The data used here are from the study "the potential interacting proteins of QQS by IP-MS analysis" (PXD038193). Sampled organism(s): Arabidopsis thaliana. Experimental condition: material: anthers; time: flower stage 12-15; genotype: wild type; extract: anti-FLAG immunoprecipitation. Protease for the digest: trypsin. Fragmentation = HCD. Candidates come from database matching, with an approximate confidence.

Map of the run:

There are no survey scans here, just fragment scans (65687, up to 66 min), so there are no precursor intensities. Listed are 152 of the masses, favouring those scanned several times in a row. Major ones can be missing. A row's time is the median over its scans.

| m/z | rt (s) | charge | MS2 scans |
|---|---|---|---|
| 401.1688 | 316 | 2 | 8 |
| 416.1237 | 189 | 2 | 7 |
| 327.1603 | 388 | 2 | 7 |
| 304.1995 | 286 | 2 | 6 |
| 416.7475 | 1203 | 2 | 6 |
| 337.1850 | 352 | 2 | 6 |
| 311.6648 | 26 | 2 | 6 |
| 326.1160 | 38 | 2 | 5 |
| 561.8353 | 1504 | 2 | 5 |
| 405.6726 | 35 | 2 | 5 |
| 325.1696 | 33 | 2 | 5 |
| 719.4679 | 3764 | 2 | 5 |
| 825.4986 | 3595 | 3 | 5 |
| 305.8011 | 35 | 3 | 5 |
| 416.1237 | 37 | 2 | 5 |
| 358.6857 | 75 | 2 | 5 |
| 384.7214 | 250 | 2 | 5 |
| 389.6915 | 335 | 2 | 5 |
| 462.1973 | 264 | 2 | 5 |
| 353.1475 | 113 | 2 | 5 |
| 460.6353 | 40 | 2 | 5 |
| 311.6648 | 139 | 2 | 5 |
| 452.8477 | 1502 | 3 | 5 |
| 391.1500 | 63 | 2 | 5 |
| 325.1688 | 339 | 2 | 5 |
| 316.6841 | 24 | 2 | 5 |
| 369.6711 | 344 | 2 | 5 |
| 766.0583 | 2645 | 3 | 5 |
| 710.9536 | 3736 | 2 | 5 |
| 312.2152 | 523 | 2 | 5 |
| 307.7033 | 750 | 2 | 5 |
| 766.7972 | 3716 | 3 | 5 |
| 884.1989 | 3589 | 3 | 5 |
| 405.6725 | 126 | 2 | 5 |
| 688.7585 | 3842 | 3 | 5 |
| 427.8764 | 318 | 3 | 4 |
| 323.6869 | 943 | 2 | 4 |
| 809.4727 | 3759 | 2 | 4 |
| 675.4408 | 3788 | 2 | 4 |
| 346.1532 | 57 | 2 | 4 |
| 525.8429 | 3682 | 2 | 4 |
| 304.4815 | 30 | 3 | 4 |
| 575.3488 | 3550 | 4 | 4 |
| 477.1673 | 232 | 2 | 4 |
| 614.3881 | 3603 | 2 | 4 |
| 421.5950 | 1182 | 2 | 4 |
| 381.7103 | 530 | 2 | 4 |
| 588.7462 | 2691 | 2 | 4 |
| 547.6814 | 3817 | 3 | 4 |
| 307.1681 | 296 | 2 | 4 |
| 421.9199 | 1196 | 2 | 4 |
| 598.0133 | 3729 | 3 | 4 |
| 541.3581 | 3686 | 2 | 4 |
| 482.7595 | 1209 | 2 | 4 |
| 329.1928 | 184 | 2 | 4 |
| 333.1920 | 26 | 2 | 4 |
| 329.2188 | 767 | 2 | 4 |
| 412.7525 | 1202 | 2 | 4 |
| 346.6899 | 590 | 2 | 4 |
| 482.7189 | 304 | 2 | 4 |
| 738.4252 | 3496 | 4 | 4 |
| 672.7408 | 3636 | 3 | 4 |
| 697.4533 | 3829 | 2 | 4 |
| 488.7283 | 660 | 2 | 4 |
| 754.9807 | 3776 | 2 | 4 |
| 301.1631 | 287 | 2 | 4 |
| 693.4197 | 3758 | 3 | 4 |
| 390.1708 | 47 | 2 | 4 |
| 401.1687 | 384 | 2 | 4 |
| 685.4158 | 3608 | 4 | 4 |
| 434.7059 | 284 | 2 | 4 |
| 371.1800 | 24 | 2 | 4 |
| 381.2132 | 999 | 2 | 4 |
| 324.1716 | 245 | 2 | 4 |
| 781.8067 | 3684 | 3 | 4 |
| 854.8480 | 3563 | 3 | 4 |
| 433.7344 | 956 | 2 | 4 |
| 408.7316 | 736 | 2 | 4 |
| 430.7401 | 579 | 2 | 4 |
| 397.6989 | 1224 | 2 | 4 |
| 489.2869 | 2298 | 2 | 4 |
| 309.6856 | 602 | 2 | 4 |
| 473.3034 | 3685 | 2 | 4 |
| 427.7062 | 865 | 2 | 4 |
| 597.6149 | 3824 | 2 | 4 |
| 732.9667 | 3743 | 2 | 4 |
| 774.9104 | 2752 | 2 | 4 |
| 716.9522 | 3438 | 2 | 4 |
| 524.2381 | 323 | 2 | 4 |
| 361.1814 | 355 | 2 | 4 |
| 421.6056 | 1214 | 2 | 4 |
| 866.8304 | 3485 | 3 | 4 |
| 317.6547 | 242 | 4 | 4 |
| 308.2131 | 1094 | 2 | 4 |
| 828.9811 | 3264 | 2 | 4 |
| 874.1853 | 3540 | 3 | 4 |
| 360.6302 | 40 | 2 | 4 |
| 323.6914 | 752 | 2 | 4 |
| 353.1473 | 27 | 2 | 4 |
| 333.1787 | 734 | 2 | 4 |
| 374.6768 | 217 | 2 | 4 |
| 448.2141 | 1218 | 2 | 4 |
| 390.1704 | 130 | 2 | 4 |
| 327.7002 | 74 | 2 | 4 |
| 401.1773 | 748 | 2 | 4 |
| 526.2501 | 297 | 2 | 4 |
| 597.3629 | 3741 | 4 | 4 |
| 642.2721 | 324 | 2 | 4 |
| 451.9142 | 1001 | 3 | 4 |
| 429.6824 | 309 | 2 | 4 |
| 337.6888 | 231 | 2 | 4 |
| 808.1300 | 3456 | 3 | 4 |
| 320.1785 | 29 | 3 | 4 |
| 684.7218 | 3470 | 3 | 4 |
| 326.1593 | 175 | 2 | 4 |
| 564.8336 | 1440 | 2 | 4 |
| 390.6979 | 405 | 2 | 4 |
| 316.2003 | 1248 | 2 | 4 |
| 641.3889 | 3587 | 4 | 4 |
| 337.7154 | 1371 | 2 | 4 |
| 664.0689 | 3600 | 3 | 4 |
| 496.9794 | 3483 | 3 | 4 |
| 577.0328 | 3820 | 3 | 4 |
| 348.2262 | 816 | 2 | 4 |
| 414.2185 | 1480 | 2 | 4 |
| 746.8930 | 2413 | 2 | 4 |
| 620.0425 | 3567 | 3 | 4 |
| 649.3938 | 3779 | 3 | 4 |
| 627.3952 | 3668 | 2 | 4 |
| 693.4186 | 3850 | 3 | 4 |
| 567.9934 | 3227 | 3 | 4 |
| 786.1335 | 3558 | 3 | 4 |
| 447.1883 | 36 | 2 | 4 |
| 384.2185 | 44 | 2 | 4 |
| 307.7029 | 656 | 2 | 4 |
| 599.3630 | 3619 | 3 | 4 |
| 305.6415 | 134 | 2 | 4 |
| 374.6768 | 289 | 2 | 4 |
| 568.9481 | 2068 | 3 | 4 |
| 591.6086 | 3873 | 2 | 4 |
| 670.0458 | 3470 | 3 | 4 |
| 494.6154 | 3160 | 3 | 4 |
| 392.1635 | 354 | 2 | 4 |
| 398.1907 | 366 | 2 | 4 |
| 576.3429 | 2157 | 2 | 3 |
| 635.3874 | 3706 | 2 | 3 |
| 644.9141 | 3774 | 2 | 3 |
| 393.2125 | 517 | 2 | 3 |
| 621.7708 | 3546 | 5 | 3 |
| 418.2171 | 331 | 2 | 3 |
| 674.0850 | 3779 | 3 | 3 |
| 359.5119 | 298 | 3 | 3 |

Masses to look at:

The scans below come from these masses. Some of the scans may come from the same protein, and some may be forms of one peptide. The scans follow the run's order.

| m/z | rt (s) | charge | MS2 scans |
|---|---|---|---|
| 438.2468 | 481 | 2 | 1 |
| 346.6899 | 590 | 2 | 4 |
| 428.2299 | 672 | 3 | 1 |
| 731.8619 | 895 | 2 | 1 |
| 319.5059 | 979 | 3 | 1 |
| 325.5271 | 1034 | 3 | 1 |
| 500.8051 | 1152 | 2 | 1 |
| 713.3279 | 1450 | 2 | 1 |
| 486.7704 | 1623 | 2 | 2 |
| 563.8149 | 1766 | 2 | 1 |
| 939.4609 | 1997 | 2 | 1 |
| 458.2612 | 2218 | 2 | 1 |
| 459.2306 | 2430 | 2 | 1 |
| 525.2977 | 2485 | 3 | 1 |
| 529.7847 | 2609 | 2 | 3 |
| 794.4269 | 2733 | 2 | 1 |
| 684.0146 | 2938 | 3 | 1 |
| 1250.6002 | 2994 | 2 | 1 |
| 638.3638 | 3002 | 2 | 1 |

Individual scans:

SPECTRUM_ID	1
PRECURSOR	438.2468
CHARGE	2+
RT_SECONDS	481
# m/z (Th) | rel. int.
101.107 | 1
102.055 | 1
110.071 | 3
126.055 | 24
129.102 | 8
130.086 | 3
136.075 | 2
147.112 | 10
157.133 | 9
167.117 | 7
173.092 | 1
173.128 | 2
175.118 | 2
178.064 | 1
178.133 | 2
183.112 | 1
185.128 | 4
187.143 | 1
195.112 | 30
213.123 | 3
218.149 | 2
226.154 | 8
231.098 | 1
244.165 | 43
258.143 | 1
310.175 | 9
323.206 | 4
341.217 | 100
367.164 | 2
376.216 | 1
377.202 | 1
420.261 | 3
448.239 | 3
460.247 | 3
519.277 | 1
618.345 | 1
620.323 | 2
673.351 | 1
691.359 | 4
Putative peptide: ALATATEAK
Assignment confidence: confident
From: Methylthioribose-1-phosphate isomerase (At2g05830, Q9ZUG4)
Ions assigned:
147.112  y1
218.149  y2
448.239  y4
519.277  y5
620.323  y6
691.359  y7
185.128  b2
129.102  y1-H2O
130.086  y1-NH3
673.351  y7-H2O
167.117  b2-H2O
157.133  a2
101.107  immonium K
102.055  immonium E

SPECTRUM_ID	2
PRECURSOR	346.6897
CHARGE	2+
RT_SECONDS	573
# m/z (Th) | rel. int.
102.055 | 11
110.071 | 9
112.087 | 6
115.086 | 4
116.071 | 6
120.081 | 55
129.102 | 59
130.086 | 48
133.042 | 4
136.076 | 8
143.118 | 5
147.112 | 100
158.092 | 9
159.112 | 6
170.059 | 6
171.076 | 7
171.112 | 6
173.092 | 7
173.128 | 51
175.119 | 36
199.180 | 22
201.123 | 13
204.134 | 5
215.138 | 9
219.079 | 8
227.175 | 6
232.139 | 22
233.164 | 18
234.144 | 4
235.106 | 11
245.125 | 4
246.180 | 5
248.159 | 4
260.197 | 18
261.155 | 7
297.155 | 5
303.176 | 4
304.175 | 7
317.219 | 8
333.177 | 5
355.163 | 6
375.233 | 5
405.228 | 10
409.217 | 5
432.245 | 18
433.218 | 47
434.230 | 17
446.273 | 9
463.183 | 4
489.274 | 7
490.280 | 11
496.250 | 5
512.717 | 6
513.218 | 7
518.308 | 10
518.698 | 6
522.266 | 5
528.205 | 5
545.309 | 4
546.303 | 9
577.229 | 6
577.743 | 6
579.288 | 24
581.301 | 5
Putative peptide: IGGGFGGK
Assignment confidence: possible
Also possible: LGGGFGGK, unlikely
From: Xanthine dehydrogenase 1 (XDH1, Q8GUQ8) (or a close relative), if the peptide is right
Ions assigned for the first candidate:
147.112  y1
204.134  y2
261.155  y3
522.266  y6
579.288  y7
171.112  b2
129.102  y1-H2O
130.086  y1-NH3
143.118  a2
120.081  immonium F

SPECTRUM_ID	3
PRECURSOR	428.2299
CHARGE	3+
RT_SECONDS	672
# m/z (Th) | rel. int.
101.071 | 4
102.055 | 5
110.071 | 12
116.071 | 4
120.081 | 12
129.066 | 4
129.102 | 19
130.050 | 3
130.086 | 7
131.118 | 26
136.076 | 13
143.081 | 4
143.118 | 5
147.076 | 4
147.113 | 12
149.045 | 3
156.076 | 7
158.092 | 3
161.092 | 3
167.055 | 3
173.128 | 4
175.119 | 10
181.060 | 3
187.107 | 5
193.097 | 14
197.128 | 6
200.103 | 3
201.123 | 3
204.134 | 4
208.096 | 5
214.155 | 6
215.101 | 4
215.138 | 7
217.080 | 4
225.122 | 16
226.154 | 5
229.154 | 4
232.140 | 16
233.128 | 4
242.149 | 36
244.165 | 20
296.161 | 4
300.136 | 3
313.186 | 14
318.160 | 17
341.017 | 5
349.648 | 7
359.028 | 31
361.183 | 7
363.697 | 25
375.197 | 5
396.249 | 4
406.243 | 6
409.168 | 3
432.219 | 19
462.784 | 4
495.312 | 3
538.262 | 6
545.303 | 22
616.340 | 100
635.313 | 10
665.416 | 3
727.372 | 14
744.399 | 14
Putative peptide: ENDIRPISNPK
Assignment confidence: probable
From: Ferredoxin-dependent glutamate synthase 2, chloroplastic (GLU2, Q9T0P4)
Ions assigned:
147.113  y1
244.165  y2
406.243  y7^2
462.784  y8^2
129.102  y1-H2O
130.086  y1-NH3
226.154  y2-H2O
102.055  a1

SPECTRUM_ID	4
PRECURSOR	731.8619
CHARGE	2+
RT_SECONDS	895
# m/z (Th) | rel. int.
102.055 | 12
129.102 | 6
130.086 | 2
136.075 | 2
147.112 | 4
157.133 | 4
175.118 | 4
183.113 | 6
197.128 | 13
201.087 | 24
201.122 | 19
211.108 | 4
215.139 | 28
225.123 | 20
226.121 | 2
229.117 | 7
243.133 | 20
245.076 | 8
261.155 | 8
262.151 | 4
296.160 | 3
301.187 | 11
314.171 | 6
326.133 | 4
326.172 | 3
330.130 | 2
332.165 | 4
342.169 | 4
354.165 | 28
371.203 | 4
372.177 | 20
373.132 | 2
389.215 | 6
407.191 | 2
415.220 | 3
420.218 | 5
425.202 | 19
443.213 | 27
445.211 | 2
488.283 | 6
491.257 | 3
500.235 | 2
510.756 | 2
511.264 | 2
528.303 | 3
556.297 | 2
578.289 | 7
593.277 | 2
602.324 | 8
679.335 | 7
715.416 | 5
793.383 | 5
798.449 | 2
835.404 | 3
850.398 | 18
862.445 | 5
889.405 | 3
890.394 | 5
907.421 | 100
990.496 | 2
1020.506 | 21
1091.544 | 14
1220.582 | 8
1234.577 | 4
Putative peptide: EIEAIGGNTSASASR
Assignment confidence: confident
From: Probable mitochondrial-processing peptidase subunit alpha-1, mitochondrial (MPPalpha1, Q9ZU25) (or a close relative)
Ions assigned:
175.118  y1
262.151  y2
420.218  y4
491.257  y5
578.289  y6
679.335  y7
793.383  y8
850.398  y9
907.421  y10
1020.506  y11
510.756  y11^2
1091.544  y12
1220.582  y13
243.133  b2
372.177  b3
443.213  b4
556.297  b5
889.405  y10-H2O
890.394  y10-NH3
445.211  y10-H2O^2
225.123  b2-H2O
354.165  b3-H2O
425.202  b4-H2O
102.055  a1
215.139  a2
415.220  a4
528.303  a5
201.087  internal EA
296.160  internal IEA-H2O
314.171  internal IEA
Looks chimeric with: EVDEQM(ox)INVQNK, 2+, precursor 731.85. Ions: y1 147.112, b2 229.117, y2 261.155, y3 389.215, y4 488.283, y5 602.324, y7 862.445, y8 990.496, y10 1234.577

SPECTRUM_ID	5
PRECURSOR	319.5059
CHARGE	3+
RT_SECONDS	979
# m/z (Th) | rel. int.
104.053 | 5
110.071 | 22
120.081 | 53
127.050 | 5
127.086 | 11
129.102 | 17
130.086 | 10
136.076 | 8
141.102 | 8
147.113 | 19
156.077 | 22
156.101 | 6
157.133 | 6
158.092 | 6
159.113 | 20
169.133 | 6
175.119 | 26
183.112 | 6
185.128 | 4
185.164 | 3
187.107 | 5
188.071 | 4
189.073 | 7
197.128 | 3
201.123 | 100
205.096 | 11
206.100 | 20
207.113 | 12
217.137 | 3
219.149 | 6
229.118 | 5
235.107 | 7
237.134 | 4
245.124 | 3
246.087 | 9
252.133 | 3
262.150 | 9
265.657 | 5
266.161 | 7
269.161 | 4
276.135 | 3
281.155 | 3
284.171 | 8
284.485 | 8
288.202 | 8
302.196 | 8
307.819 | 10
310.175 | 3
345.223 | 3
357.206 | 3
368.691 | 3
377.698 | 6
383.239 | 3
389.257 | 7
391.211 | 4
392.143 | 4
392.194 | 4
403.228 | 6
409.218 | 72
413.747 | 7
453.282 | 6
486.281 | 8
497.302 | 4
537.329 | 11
Putative peptide: NPVDFVHK via the M+1 peak
Assignment confidence: unlikely
Ions assigned:
147.113  y1
284.171  y2
383.239  y3
265.657  y4^2
281.155  y7^3
129.102  y1-H2O
130.086  y1-NH3
266.161  y2-H2O
110.071  immonium H
120.081  immonium F

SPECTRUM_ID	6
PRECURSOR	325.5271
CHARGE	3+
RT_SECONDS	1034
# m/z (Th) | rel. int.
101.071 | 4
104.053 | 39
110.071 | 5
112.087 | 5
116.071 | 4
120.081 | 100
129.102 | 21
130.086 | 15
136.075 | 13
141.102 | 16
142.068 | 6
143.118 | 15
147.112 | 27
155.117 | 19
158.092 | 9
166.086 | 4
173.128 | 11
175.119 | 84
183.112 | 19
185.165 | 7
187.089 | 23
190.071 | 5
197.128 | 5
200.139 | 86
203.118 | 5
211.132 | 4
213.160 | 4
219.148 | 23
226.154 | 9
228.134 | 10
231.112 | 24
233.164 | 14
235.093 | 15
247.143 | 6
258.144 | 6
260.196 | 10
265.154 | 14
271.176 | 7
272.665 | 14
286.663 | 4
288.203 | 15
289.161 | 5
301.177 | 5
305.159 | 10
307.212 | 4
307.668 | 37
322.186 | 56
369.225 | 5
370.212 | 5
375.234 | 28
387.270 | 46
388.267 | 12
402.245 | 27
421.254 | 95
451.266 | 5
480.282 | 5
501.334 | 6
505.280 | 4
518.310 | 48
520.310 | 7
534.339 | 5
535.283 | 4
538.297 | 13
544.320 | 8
Putative peptide: KPVDQFLK
Assignment confidence: likely
From: Probable mitochondrial-processing peptidase subunit alpha-1, mitochondrial (MPPalpha1, Q9ZU25) (or a close relative), if the peptide is right
Ions assigned:
147.112  y1
260.196  y2
226.154  b2
129.102  y1-H2O
130.086  y1-NH3
307.212  b3-H2O
101.071  immonium Q
120.081  immonium F

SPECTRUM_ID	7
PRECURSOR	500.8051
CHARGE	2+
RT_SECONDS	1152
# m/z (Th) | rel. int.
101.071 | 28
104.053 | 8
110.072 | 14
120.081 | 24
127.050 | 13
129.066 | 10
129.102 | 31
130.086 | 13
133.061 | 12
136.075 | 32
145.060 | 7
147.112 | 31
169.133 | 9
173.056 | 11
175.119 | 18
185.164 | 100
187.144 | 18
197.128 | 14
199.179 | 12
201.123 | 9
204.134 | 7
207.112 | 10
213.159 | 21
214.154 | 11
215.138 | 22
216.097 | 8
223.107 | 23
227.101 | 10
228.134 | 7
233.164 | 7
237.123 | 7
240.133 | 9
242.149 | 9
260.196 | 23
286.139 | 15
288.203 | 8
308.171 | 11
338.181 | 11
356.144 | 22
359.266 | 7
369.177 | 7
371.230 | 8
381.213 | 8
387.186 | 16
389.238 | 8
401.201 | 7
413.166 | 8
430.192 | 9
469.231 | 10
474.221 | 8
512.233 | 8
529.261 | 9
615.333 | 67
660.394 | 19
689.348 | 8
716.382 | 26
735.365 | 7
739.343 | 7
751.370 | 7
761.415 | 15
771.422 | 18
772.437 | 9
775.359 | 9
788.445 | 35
Putative peptide: VIQSDVVIK
Assignment confidence: confident
From: Xanthine dehydrogenase 1 (XDH1, Q8GUQ8)
Ions assigned:
147.112  y1
260.196  y2
359.266  y3
660.394  y6
788.445  y7
213.159  b2
129.102  y1-H2O
130.086  y1-NH3
771.422  y7-NH3
185.164  a2
401.201  internal SDVV
430.192  internal QSDV
101.071  immonium Q

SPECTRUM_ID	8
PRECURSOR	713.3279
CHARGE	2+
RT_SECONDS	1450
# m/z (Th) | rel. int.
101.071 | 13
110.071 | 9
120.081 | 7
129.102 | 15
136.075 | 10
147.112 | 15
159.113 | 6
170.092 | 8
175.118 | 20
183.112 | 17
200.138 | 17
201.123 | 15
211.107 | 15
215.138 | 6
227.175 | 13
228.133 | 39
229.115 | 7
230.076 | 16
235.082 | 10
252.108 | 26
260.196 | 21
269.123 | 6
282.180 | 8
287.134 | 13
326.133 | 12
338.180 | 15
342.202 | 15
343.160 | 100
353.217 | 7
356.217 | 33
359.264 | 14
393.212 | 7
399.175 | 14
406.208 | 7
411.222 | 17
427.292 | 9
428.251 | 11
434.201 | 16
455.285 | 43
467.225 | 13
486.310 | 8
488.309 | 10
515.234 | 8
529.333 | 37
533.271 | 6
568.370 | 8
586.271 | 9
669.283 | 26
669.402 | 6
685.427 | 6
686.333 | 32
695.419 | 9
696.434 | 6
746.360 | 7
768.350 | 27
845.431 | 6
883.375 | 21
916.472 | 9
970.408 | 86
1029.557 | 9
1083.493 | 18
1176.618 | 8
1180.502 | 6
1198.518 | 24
Putative peptide: LNDISDVSDEYR
Assignment confidence: confident
From: 1-aminocyclopropane-1-carboxylate oxidase 2 (ACO2, Q41931)
Ions assigned:
175.118  y1
338.180  y2
467.225  y3
669.283  y5
768.350  y6
883.375  y7
970.408  y8
1083.493  y9
1198.518  y10
228.133  b2
343.160  b3
1180.502  y10-H2O
211.107  b2-NH3
326.133  b3-NH3
200.138  a2
183.112  internal IS-H2O
201.123  internal IS
230.076  internal ND
136.075  immonium Y

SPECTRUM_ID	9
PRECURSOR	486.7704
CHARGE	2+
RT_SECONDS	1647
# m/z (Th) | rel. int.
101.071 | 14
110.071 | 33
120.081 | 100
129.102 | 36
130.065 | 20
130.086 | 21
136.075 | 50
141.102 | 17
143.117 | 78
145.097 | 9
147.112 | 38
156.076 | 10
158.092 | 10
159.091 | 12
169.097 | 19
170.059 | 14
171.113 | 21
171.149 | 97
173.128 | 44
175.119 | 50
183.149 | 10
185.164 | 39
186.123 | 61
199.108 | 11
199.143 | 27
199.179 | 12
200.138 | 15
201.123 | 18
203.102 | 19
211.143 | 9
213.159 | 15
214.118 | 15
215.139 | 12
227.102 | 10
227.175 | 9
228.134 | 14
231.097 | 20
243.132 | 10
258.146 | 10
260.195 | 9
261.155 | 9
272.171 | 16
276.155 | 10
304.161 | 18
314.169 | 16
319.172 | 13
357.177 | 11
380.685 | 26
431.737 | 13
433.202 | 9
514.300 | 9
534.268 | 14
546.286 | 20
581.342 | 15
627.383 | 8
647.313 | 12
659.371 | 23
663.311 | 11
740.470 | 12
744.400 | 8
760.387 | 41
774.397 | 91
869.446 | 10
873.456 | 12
Putative peptide: VVDILEER
Assignment confidence: confident
From: Tyrosine--tRNA ligase, chloroplastic/mitochondrial (EMB2768, Q9M876)
Ions assigned:
175.119  y1
304.161  y2
433.202  y3
546.286  y4
659.371  y5
774.397  y6
199.143  b2
314.169  b3
158.092  y1-NH3
171.149  a2

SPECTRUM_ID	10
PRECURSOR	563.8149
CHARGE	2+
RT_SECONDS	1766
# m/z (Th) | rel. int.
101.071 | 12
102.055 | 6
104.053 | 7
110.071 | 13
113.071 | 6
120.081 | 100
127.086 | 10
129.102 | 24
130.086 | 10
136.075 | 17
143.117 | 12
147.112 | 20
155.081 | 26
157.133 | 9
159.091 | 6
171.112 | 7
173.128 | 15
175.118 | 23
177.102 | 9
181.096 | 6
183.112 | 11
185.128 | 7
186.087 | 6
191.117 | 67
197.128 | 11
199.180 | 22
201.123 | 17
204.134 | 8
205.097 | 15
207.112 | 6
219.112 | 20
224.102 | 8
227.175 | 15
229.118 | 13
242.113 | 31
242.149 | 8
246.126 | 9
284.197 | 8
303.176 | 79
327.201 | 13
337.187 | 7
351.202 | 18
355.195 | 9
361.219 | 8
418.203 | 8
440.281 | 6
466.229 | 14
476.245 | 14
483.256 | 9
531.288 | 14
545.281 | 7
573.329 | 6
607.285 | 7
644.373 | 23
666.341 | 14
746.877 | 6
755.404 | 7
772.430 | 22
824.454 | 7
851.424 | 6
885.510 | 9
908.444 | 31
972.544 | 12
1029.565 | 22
Putative peptide: PGSLQLLDQR
Assignment confidence: confident
From: Methylthioribose-1-phosphate isomerase (At2g05830, Q9ZUG4)
Ions assigned:
175.118  y1
303.176  y2
418.203  y3
531.288  y4
644.373  y5
772.430  y6
885.510  y7
972.544  y8
1029.565  y9
155.081  b2
242.113  b3
355.195  b4
483.256  b5
824.454  b8
755.404  y6-NH3
224.102  b3-H2O
337.187  b4-H2O
466.229  b5-NH3
127.086  a2
327.201  a4
101.071  immonium Q

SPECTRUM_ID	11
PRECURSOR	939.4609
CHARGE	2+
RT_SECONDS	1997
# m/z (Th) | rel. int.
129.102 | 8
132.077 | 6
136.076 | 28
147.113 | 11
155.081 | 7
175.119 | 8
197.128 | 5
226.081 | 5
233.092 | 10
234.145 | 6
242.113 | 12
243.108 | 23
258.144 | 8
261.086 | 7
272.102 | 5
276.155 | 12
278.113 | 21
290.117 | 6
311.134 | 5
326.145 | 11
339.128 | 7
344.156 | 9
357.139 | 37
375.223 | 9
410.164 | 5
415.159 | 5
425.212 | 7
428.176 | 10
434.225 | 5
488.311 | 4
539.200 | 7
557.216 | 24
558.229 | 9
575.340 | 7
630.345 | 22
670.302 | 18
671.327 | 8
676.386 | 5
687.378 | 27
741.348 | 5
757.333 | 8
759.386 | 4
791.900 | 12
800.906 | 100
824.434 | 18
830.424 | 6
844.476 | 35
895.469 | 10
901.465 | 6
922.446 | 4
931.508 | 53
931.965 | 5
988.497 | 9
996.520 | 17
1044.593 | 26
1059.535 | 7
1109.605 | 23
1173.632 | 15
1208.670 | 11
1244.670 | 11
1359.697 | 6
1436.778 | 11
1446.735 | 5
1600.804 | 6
Putative peptide: YNPGSDAEISPATSLVEK
Assignment confidence: confident
From: 1-aminocyclopropane-1-carboxylate oxidase 2 (ACO2, Q41931)
Ions assigned:
147.113  y1
276.155  y2
375.223  y3
488.311  y4
575.340  y5
676.386  y6
844.476  y8
931.508  y9
1044.593  y10
1173.632  y11
1244.670  y12
1359.697  y13
1446.735  y14
1600.804  y16
800.906  y16^2
278.113  b2
129.102  y1-H2O
258.144  y2-H2O
791.900  y16-H2O^2
261.086  b2-NH3
415.159  b4-NH3
155.081  internal PG
242.113  internal PGS
357.139  internal PGSD
428.176  internal PGSDA
557.216  internal PGSDAE
136.076  immonium Y

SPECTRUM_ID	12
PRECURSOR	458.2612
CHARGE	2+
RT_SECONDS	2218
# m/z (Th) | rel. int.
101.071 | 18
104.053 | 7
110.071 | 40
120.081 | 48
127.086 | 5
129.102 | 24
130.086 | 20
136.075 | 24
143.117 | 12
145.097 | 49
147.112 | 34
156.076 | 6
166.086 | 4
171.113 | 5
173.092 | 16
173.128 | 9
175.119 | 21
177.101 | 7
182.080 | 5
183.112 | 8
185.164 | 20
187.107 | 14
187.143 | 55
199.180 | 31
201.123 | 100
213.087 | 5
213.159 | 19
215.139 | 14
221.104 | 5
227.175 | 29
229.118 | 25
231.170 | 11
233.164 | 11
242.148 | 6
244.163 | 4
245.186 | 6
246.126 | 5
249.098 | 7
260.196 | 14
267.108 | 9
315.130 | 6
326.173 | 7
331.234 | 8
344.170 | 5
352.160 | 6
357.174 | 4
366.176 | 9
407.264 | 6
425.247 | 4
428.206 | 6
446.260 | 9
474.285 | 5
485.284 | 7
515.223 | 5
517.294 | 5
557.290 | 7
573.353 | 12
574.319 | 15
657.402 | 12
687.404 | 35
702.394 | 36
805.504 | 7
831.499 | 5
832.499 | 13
Putative peptide: DLLQDALK
Assignment confidence: confident
From: Xanthine dehydrogenase 1 (XDH1, Q8GUQ8)
Ions assigned:
147.112  y1
260.196  y2
331.234  y3
446.260  y4
574.319  y5
687.404  y6
229.118  b2
129.102  y1-H2O
130.086  y1-NH3
557.290  y5-NH3
201.123  a2
315.130  internal QDA
357.174  internal LQD
101.071  immonium Q

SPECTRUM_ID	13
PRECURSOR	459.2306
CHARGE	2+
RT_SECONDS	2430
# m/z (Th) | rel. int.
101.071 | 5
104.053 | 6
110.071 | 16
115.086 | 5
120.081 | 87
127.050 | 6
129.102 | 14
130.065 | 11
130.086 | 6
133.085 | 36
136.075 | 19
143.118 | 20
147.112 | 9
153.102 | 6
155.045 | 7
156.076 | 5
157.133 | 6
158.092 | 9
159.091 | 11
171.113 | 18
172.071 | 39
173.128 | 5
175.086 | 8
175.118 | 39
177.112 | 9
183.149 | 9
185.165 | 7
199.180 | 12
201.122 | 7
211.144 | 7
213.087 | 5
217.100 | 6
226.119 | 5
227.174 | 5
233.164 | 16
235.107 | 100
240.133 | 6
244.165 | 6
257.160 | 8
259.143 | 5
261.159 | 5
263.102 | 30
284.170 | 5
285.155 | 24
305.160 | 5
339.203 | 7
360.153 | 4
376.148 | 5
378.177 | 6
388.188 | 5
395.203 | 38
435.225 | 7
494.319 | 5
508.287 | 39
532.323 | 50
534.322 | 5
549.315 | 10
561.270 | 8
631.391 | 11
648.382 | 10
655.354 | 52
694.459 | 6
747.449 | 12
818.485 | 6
Putative peptide: DFFLGYR
Assignment confidence: probable
From: Xanthine dehydrogenase 1 (XDH1, Q8GUQ8) (or a close relative)
Ions assigned:
175.118  y1
395.203  y3
508.287  y4
655.354  y5
263.102  b2
158.092  y1-NH3
378.177  y3-NH3
235.107  a2
233.164  internal FL-CO
261.159  internal FL
120.081  immonium F
136.075  immonium Y
Looks chimeric with: VAVVNLFR, 2+, precursor 459.28. Ions: b2 171.113, y4 549.315, y5 648.382, y6 747.449, y7 818.485

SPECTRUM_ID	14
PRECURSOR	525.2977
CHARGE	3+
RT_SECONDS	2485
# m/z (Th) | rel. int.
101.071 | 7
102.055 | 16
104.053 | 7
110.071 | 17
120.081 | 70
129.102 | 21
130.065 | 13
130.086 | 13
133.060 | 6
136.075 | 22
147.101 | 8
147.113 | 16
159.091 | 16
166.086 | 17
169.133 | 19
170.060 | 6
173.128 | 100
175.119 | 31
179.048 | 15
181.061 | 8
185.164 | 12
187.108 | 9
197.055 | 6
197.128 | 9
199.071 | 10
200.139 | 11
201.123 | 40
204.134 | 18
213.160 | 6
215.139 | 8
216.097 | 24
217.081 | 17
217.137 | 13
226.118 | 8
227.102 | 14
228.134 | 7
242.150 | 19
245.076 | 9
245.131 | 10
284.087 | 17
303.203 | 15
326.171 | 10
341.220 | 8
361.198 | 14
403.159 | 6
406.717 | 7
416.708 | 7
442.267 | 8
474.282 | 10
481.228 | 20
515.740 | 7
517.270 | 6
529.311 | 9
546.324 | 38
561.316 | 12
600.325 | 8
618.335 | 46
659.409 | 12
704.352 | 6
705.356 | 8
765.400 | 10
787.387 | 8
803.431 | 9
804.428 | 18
Putative peptide: TVIQVTGSEIGSVVGK
Assignment confidence: confident
From: Replication protein A 14 kDa subunit A (RPA3A, Q9LXK1)
Ions assigned:
147.113  y1
204.134  y2
303.203  y3
546.324  y6
659.409  y7
201.123  b2
442.267  b4
129.102  y1-H2O
130.086  y1-NH3
187.108  y2-NH3
173.128  a2
341.220  internal VIQ
101.071  immonium Q
102.055  immonium E

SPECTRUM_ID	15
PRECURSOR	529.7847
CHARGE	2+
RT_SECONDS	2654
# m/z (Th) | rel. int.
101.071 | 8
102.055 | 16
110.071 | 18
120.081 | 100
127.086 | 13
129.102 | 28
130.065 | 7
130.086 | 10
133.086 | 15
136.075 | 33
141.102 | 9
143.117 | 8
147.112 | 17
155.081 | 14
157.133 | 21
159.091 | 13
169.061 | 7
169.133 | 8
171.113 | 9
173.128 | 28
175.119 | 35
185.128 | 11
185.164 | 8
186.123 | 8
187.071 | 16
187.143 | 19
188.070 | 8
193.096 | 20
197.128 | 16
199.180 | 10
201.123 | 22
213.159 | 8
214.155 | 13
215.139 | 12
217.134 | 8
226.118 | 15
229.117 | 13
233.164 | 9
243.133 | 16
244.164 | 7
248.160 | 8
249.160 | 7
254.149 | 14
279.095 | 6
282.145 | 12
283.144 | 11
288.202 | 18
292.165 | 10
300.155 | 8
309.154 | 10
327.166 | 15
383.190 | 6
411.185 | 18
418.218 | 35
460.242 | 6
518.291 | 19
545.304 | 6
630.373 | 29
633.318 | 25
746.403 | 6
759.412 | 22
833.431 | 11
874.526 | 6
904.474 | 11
Putative peptide: EGLEVLGWR
Assignment confidence: likely
From: Ferredoxin-dependent glutamate synthase 2, chloroplastic (GLU2, Q9T0P4), if the peptide is right
Ions assigned:
175.119  y1
418.218  y3
630.373  y5
759.412  y6
187.071  b2
300.155  b3
169.061  b2-H2O
282.145  b3-H2O
411.185  b4-H2O
102.055  a1
159.091  immonium W

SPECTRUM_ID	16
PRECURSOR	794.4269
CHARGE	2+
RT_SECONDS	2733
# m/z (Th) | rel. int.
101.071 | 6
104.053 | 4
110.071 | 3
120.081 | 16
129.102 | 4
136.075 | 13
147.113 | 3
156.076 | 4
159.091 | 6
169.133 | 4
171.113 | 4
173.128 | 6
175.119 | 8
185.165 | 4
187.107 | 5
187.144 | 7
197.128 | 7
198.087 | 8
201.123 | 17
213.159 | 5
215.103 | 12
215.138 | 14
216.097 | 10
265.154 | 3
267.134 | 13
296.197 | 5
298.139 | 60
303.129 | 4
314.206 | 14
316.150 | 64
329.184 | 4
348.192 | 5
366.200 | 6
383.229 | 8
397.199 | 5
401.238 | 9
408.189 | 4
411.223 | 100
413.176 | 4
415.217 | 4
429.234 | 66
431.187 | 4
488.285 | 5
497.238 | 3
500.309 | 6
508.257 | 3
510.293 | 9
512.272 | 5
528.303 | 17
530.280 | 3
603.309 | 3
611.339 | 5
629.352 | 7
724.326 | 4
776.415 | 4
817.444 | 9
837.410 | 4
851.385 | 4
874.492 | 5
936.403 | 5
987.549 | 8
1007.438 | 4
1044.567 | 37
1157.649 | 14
Putative peptide: GSASQIGGLTLDELAR
Assignment confidence: probable
From: Ferredoxin-dependent glutamate synthase 2, chloroplastic (GLU2, Q9T0P4)
Ions assigned:
175.119  y1
488.285  y4
603.309  y5
817.444  y7
987.549  y9
1044.567  y10
1157.649  y11
216.097  b3
303.129  b4
431.187  b5
198.087  b3-H2O
413.176  b5-H2O
101.071  immonium Q

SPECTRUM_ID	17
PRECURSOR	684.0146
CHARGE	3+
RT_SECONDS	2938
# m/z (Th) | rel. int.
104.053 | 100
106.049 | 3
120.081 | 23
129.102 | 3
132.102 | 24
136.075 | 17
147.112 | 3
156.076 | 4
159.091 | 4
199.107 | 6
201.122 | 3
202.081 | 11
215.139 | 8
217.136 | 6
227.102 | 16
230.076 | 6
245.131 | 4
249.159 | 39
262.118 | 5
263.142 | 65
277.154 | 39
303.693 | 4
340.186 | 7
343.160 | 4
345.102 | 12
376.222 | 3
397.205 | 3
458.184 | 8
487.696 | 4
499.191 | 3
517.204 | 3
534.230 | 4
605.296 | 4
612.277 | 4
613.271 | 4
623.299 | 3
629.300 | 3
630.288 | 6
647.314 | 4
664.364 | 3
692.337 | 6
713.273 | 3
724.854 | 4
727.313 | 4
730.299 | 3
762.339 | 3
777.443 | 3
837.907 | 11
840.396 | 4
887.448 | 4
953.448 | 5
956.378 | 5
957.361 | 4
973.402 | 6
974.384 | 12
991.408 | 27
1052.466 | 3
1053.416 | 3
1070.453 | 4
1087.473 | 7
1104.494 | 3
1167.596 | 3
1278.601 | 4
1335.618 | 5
Putative peptide: no confident match

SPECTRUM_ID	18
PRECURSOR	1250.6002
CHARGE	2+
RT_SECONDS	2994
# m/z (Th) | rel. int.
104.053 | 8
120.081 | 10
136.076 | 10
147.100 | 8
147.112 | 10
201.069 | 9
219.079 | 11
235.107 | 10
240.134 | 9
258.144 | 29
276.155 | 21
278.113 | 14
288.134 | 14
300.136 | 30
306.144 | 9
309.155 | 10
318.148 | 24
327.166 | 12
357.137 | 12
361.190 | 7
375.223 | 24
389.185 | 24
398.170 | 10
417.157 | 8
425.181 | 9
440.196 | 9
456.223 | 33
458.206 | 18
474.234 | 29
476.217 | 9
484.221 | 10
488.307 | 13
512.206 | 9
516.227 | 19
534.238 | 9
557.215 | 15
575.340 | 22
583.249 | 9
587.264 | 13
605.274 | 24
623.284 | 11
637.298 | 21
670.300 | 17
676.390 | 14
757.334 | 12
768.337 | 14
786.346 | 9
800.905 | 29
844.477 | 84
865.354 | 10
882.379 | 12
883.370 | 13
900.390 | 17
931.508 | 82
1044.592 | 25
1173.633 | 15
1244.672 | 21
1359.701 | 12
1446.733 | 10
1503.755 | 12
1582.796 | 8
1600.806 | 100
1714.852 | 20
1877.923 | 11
Against scan 11, the neutral mass is about 622.28 Da heavier. Recurring here: scan 11's y9, y10, y11, y12, y13, y14, y16 and y16^2. Moved by the same mass: scan 11's b2 to 900.390 (b8 here).
Putative peptide: MSVASFYNPGSDAEISPATSLVEK
Assignment confidence: confident
From: 1-aminocyclopropane-1-carboxylate oxidase 2 (ACO2, Q41931)
Ions assigned:
147.112  y1
276.155  y2
375.223  y3
488.307  y4
575.340  y5
676.390  y6
844.477  y8
931.508  y9
1044.592  y10
1173.633  y11
1244.672  y12
1359.701  y13
1446.733  y14
1503.755  y15
1600.806  y16
800.905  y16^2
1714.852  y17
1877.923  y18
219.079  b2
318.148  b3
389.185  b4
476.217  b5
623.284  b6
786.346  b7
900.390  b8
258.144  y2-H2O
1582.796  y16-H2O
201.069  b2-H2O
300.136  b3-H2O
458.206  b5-H2O
605.274  b6-H2O
768.337  b7-H2O
882.379  b8-H2O
883.370  b8-NH3
361.190  a4
235.107  internal SF
278.113  internal YN
288.134  internal ASF-H2O
306.144  internal ASF
398.170  internal SFY
425.181  internal FYN
104.053  immonium M
120.081  immonium F
136.076  immonium Y

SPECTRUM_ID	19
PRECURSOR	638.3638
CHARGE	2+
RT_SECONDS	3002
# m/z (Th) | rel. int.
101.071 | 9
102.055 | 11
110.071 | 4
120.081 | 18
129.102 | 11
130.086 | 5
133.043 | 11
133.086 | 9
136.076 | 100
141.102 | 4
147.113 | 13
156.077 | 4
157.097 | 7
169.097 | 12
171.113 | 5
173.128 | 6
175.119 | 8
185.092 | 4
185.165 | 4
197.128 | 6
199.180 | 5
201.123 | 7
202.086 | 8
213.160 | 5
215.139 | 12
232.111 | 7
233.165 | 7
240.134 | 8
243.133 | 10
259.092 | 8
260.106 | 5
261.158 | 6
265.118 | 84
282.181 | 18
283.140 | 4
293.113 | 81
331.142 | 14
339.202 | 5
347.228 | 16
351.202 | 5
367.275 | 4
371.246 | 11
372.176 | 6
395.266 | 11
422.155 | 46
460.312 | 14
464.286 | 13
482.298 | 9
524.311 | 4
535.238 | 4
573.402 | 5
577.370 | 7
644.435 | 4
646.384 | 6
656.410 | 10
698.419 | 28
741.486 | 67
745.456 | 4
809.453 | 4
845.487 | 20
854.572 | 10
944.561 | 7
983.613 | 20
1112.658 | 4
Putative peptide: YEELPAILSIK
Assignment confidence: confident
From: Xanthine dehydrogenase 1 (XDH1, Q8GUQ8)
Ions assigned:
147.113  y1
347.228  y3
460.312  y4
573.402  y5
644.435  y6
741.486  y7
371.246  y7^2
854.572  y8
983.613  y9
1112.658  y10
293.113  b2
422.155  b3
535.238  b4
129.102  y1-H2O
130.086  y1-NH3
265.118  a2
141.102  internal PA-CO
169.097  internal PA
173.128  internal LS-CO
201.123  internal LS
215.139  internal EL-CO
243.133  internal EL
259.092  internal EE
282.181  internal LPA
372.176  internal EEL
395.266  internal LPAI
482.298  internal PAILS
102.055  immonium E
136.076  immonium Y

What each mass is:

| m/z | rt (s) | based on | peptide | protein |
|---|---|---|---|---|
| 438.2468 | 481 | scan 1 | ALATATEAK | At2g05830 |
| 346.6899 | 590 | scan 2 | IGGGFGGK (only a guess) | XDH1 (or a close relative), if the peptide is right |
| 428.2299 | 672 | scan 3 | ENDIRPISNPK | GLU2 |
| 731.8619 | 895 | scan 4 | EIEAIGGNTSASASR | MPPalpha1 (or a close relative) |
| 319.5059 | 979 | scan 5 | NPVDFVHK via the M+1 peak (only a guess) | - |
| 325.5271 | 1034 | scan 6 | KPVDQFLK (uncertain) | MPPalpha1 (or a close relative), if the peptide is right |
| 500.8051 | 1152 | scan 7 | VIQSDVVIK | XDH1 |
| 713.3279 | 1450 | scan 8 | LNDISDVSDEYR | ACO2 |
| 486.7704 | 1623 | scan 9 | VVDILEER | EMB2768 |
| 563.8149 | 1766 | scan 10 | PGSLQLLDQR | At2g05830 |
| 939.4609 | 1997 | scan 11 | YNPGSDAEISPATSLVEK | ACO2 |
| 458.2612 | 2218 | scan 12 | DLLQDALK | XDH1 |
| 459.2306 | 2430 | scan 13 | DFFLGYR | XDH1 (or a close relative) |
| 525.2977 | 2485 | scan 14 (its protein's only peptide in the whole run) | TVIQVTGSEIGSVVGK | RPA3A (rests on one peptide) |
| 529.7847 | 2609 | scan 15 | EGLEVLGWR (uncertain) | GLU2, if the peptide is right |
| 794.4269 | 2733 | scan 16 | GSASQIGGLTLDELAR | GLU2 |
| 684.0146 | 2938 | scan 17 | unknown | - |
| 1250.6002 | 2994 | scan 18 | MSVASFYNPGSDAEISPATSLVEK | ACO2 |
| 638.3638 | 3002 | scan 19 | YEELPAILSIK | XDH1 |

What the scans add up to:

- Scans 1 and 10: 2 peptides of Methylthioribose-1-phosphate isomerase (At2g05830, Q9ZUG4). These scans cover residues 16-25 and 117-125 of its 374 residues.
- Scans 3 and 16: 2 peptides of Ferredoxin-dependent glutamate synthase 2, chloroplastic (GLU2, Q9T0P4). These scans cover residues 368-378 and 860-875 of its 1629 residues. Scan 15 may belong here too.
- Scans 7, 12, 13 and 19: 4 peptides of Xanthine dehydrogenase 1 (XDH1, Q8GUQ8). These scans cover residues 416-422, 511-527 and 715-725 of its 1361 residues. 1 of the peptides could also come from a close relative. Scan 2 may belong here too.
- Scans 8, 11 and 18: 3 peptides of 1-aminocyclopropane-1-carboxylate oxidase 2 (ACO2, Q41931). These scans cover residues 103-114 and 248-271 of its 320 residues.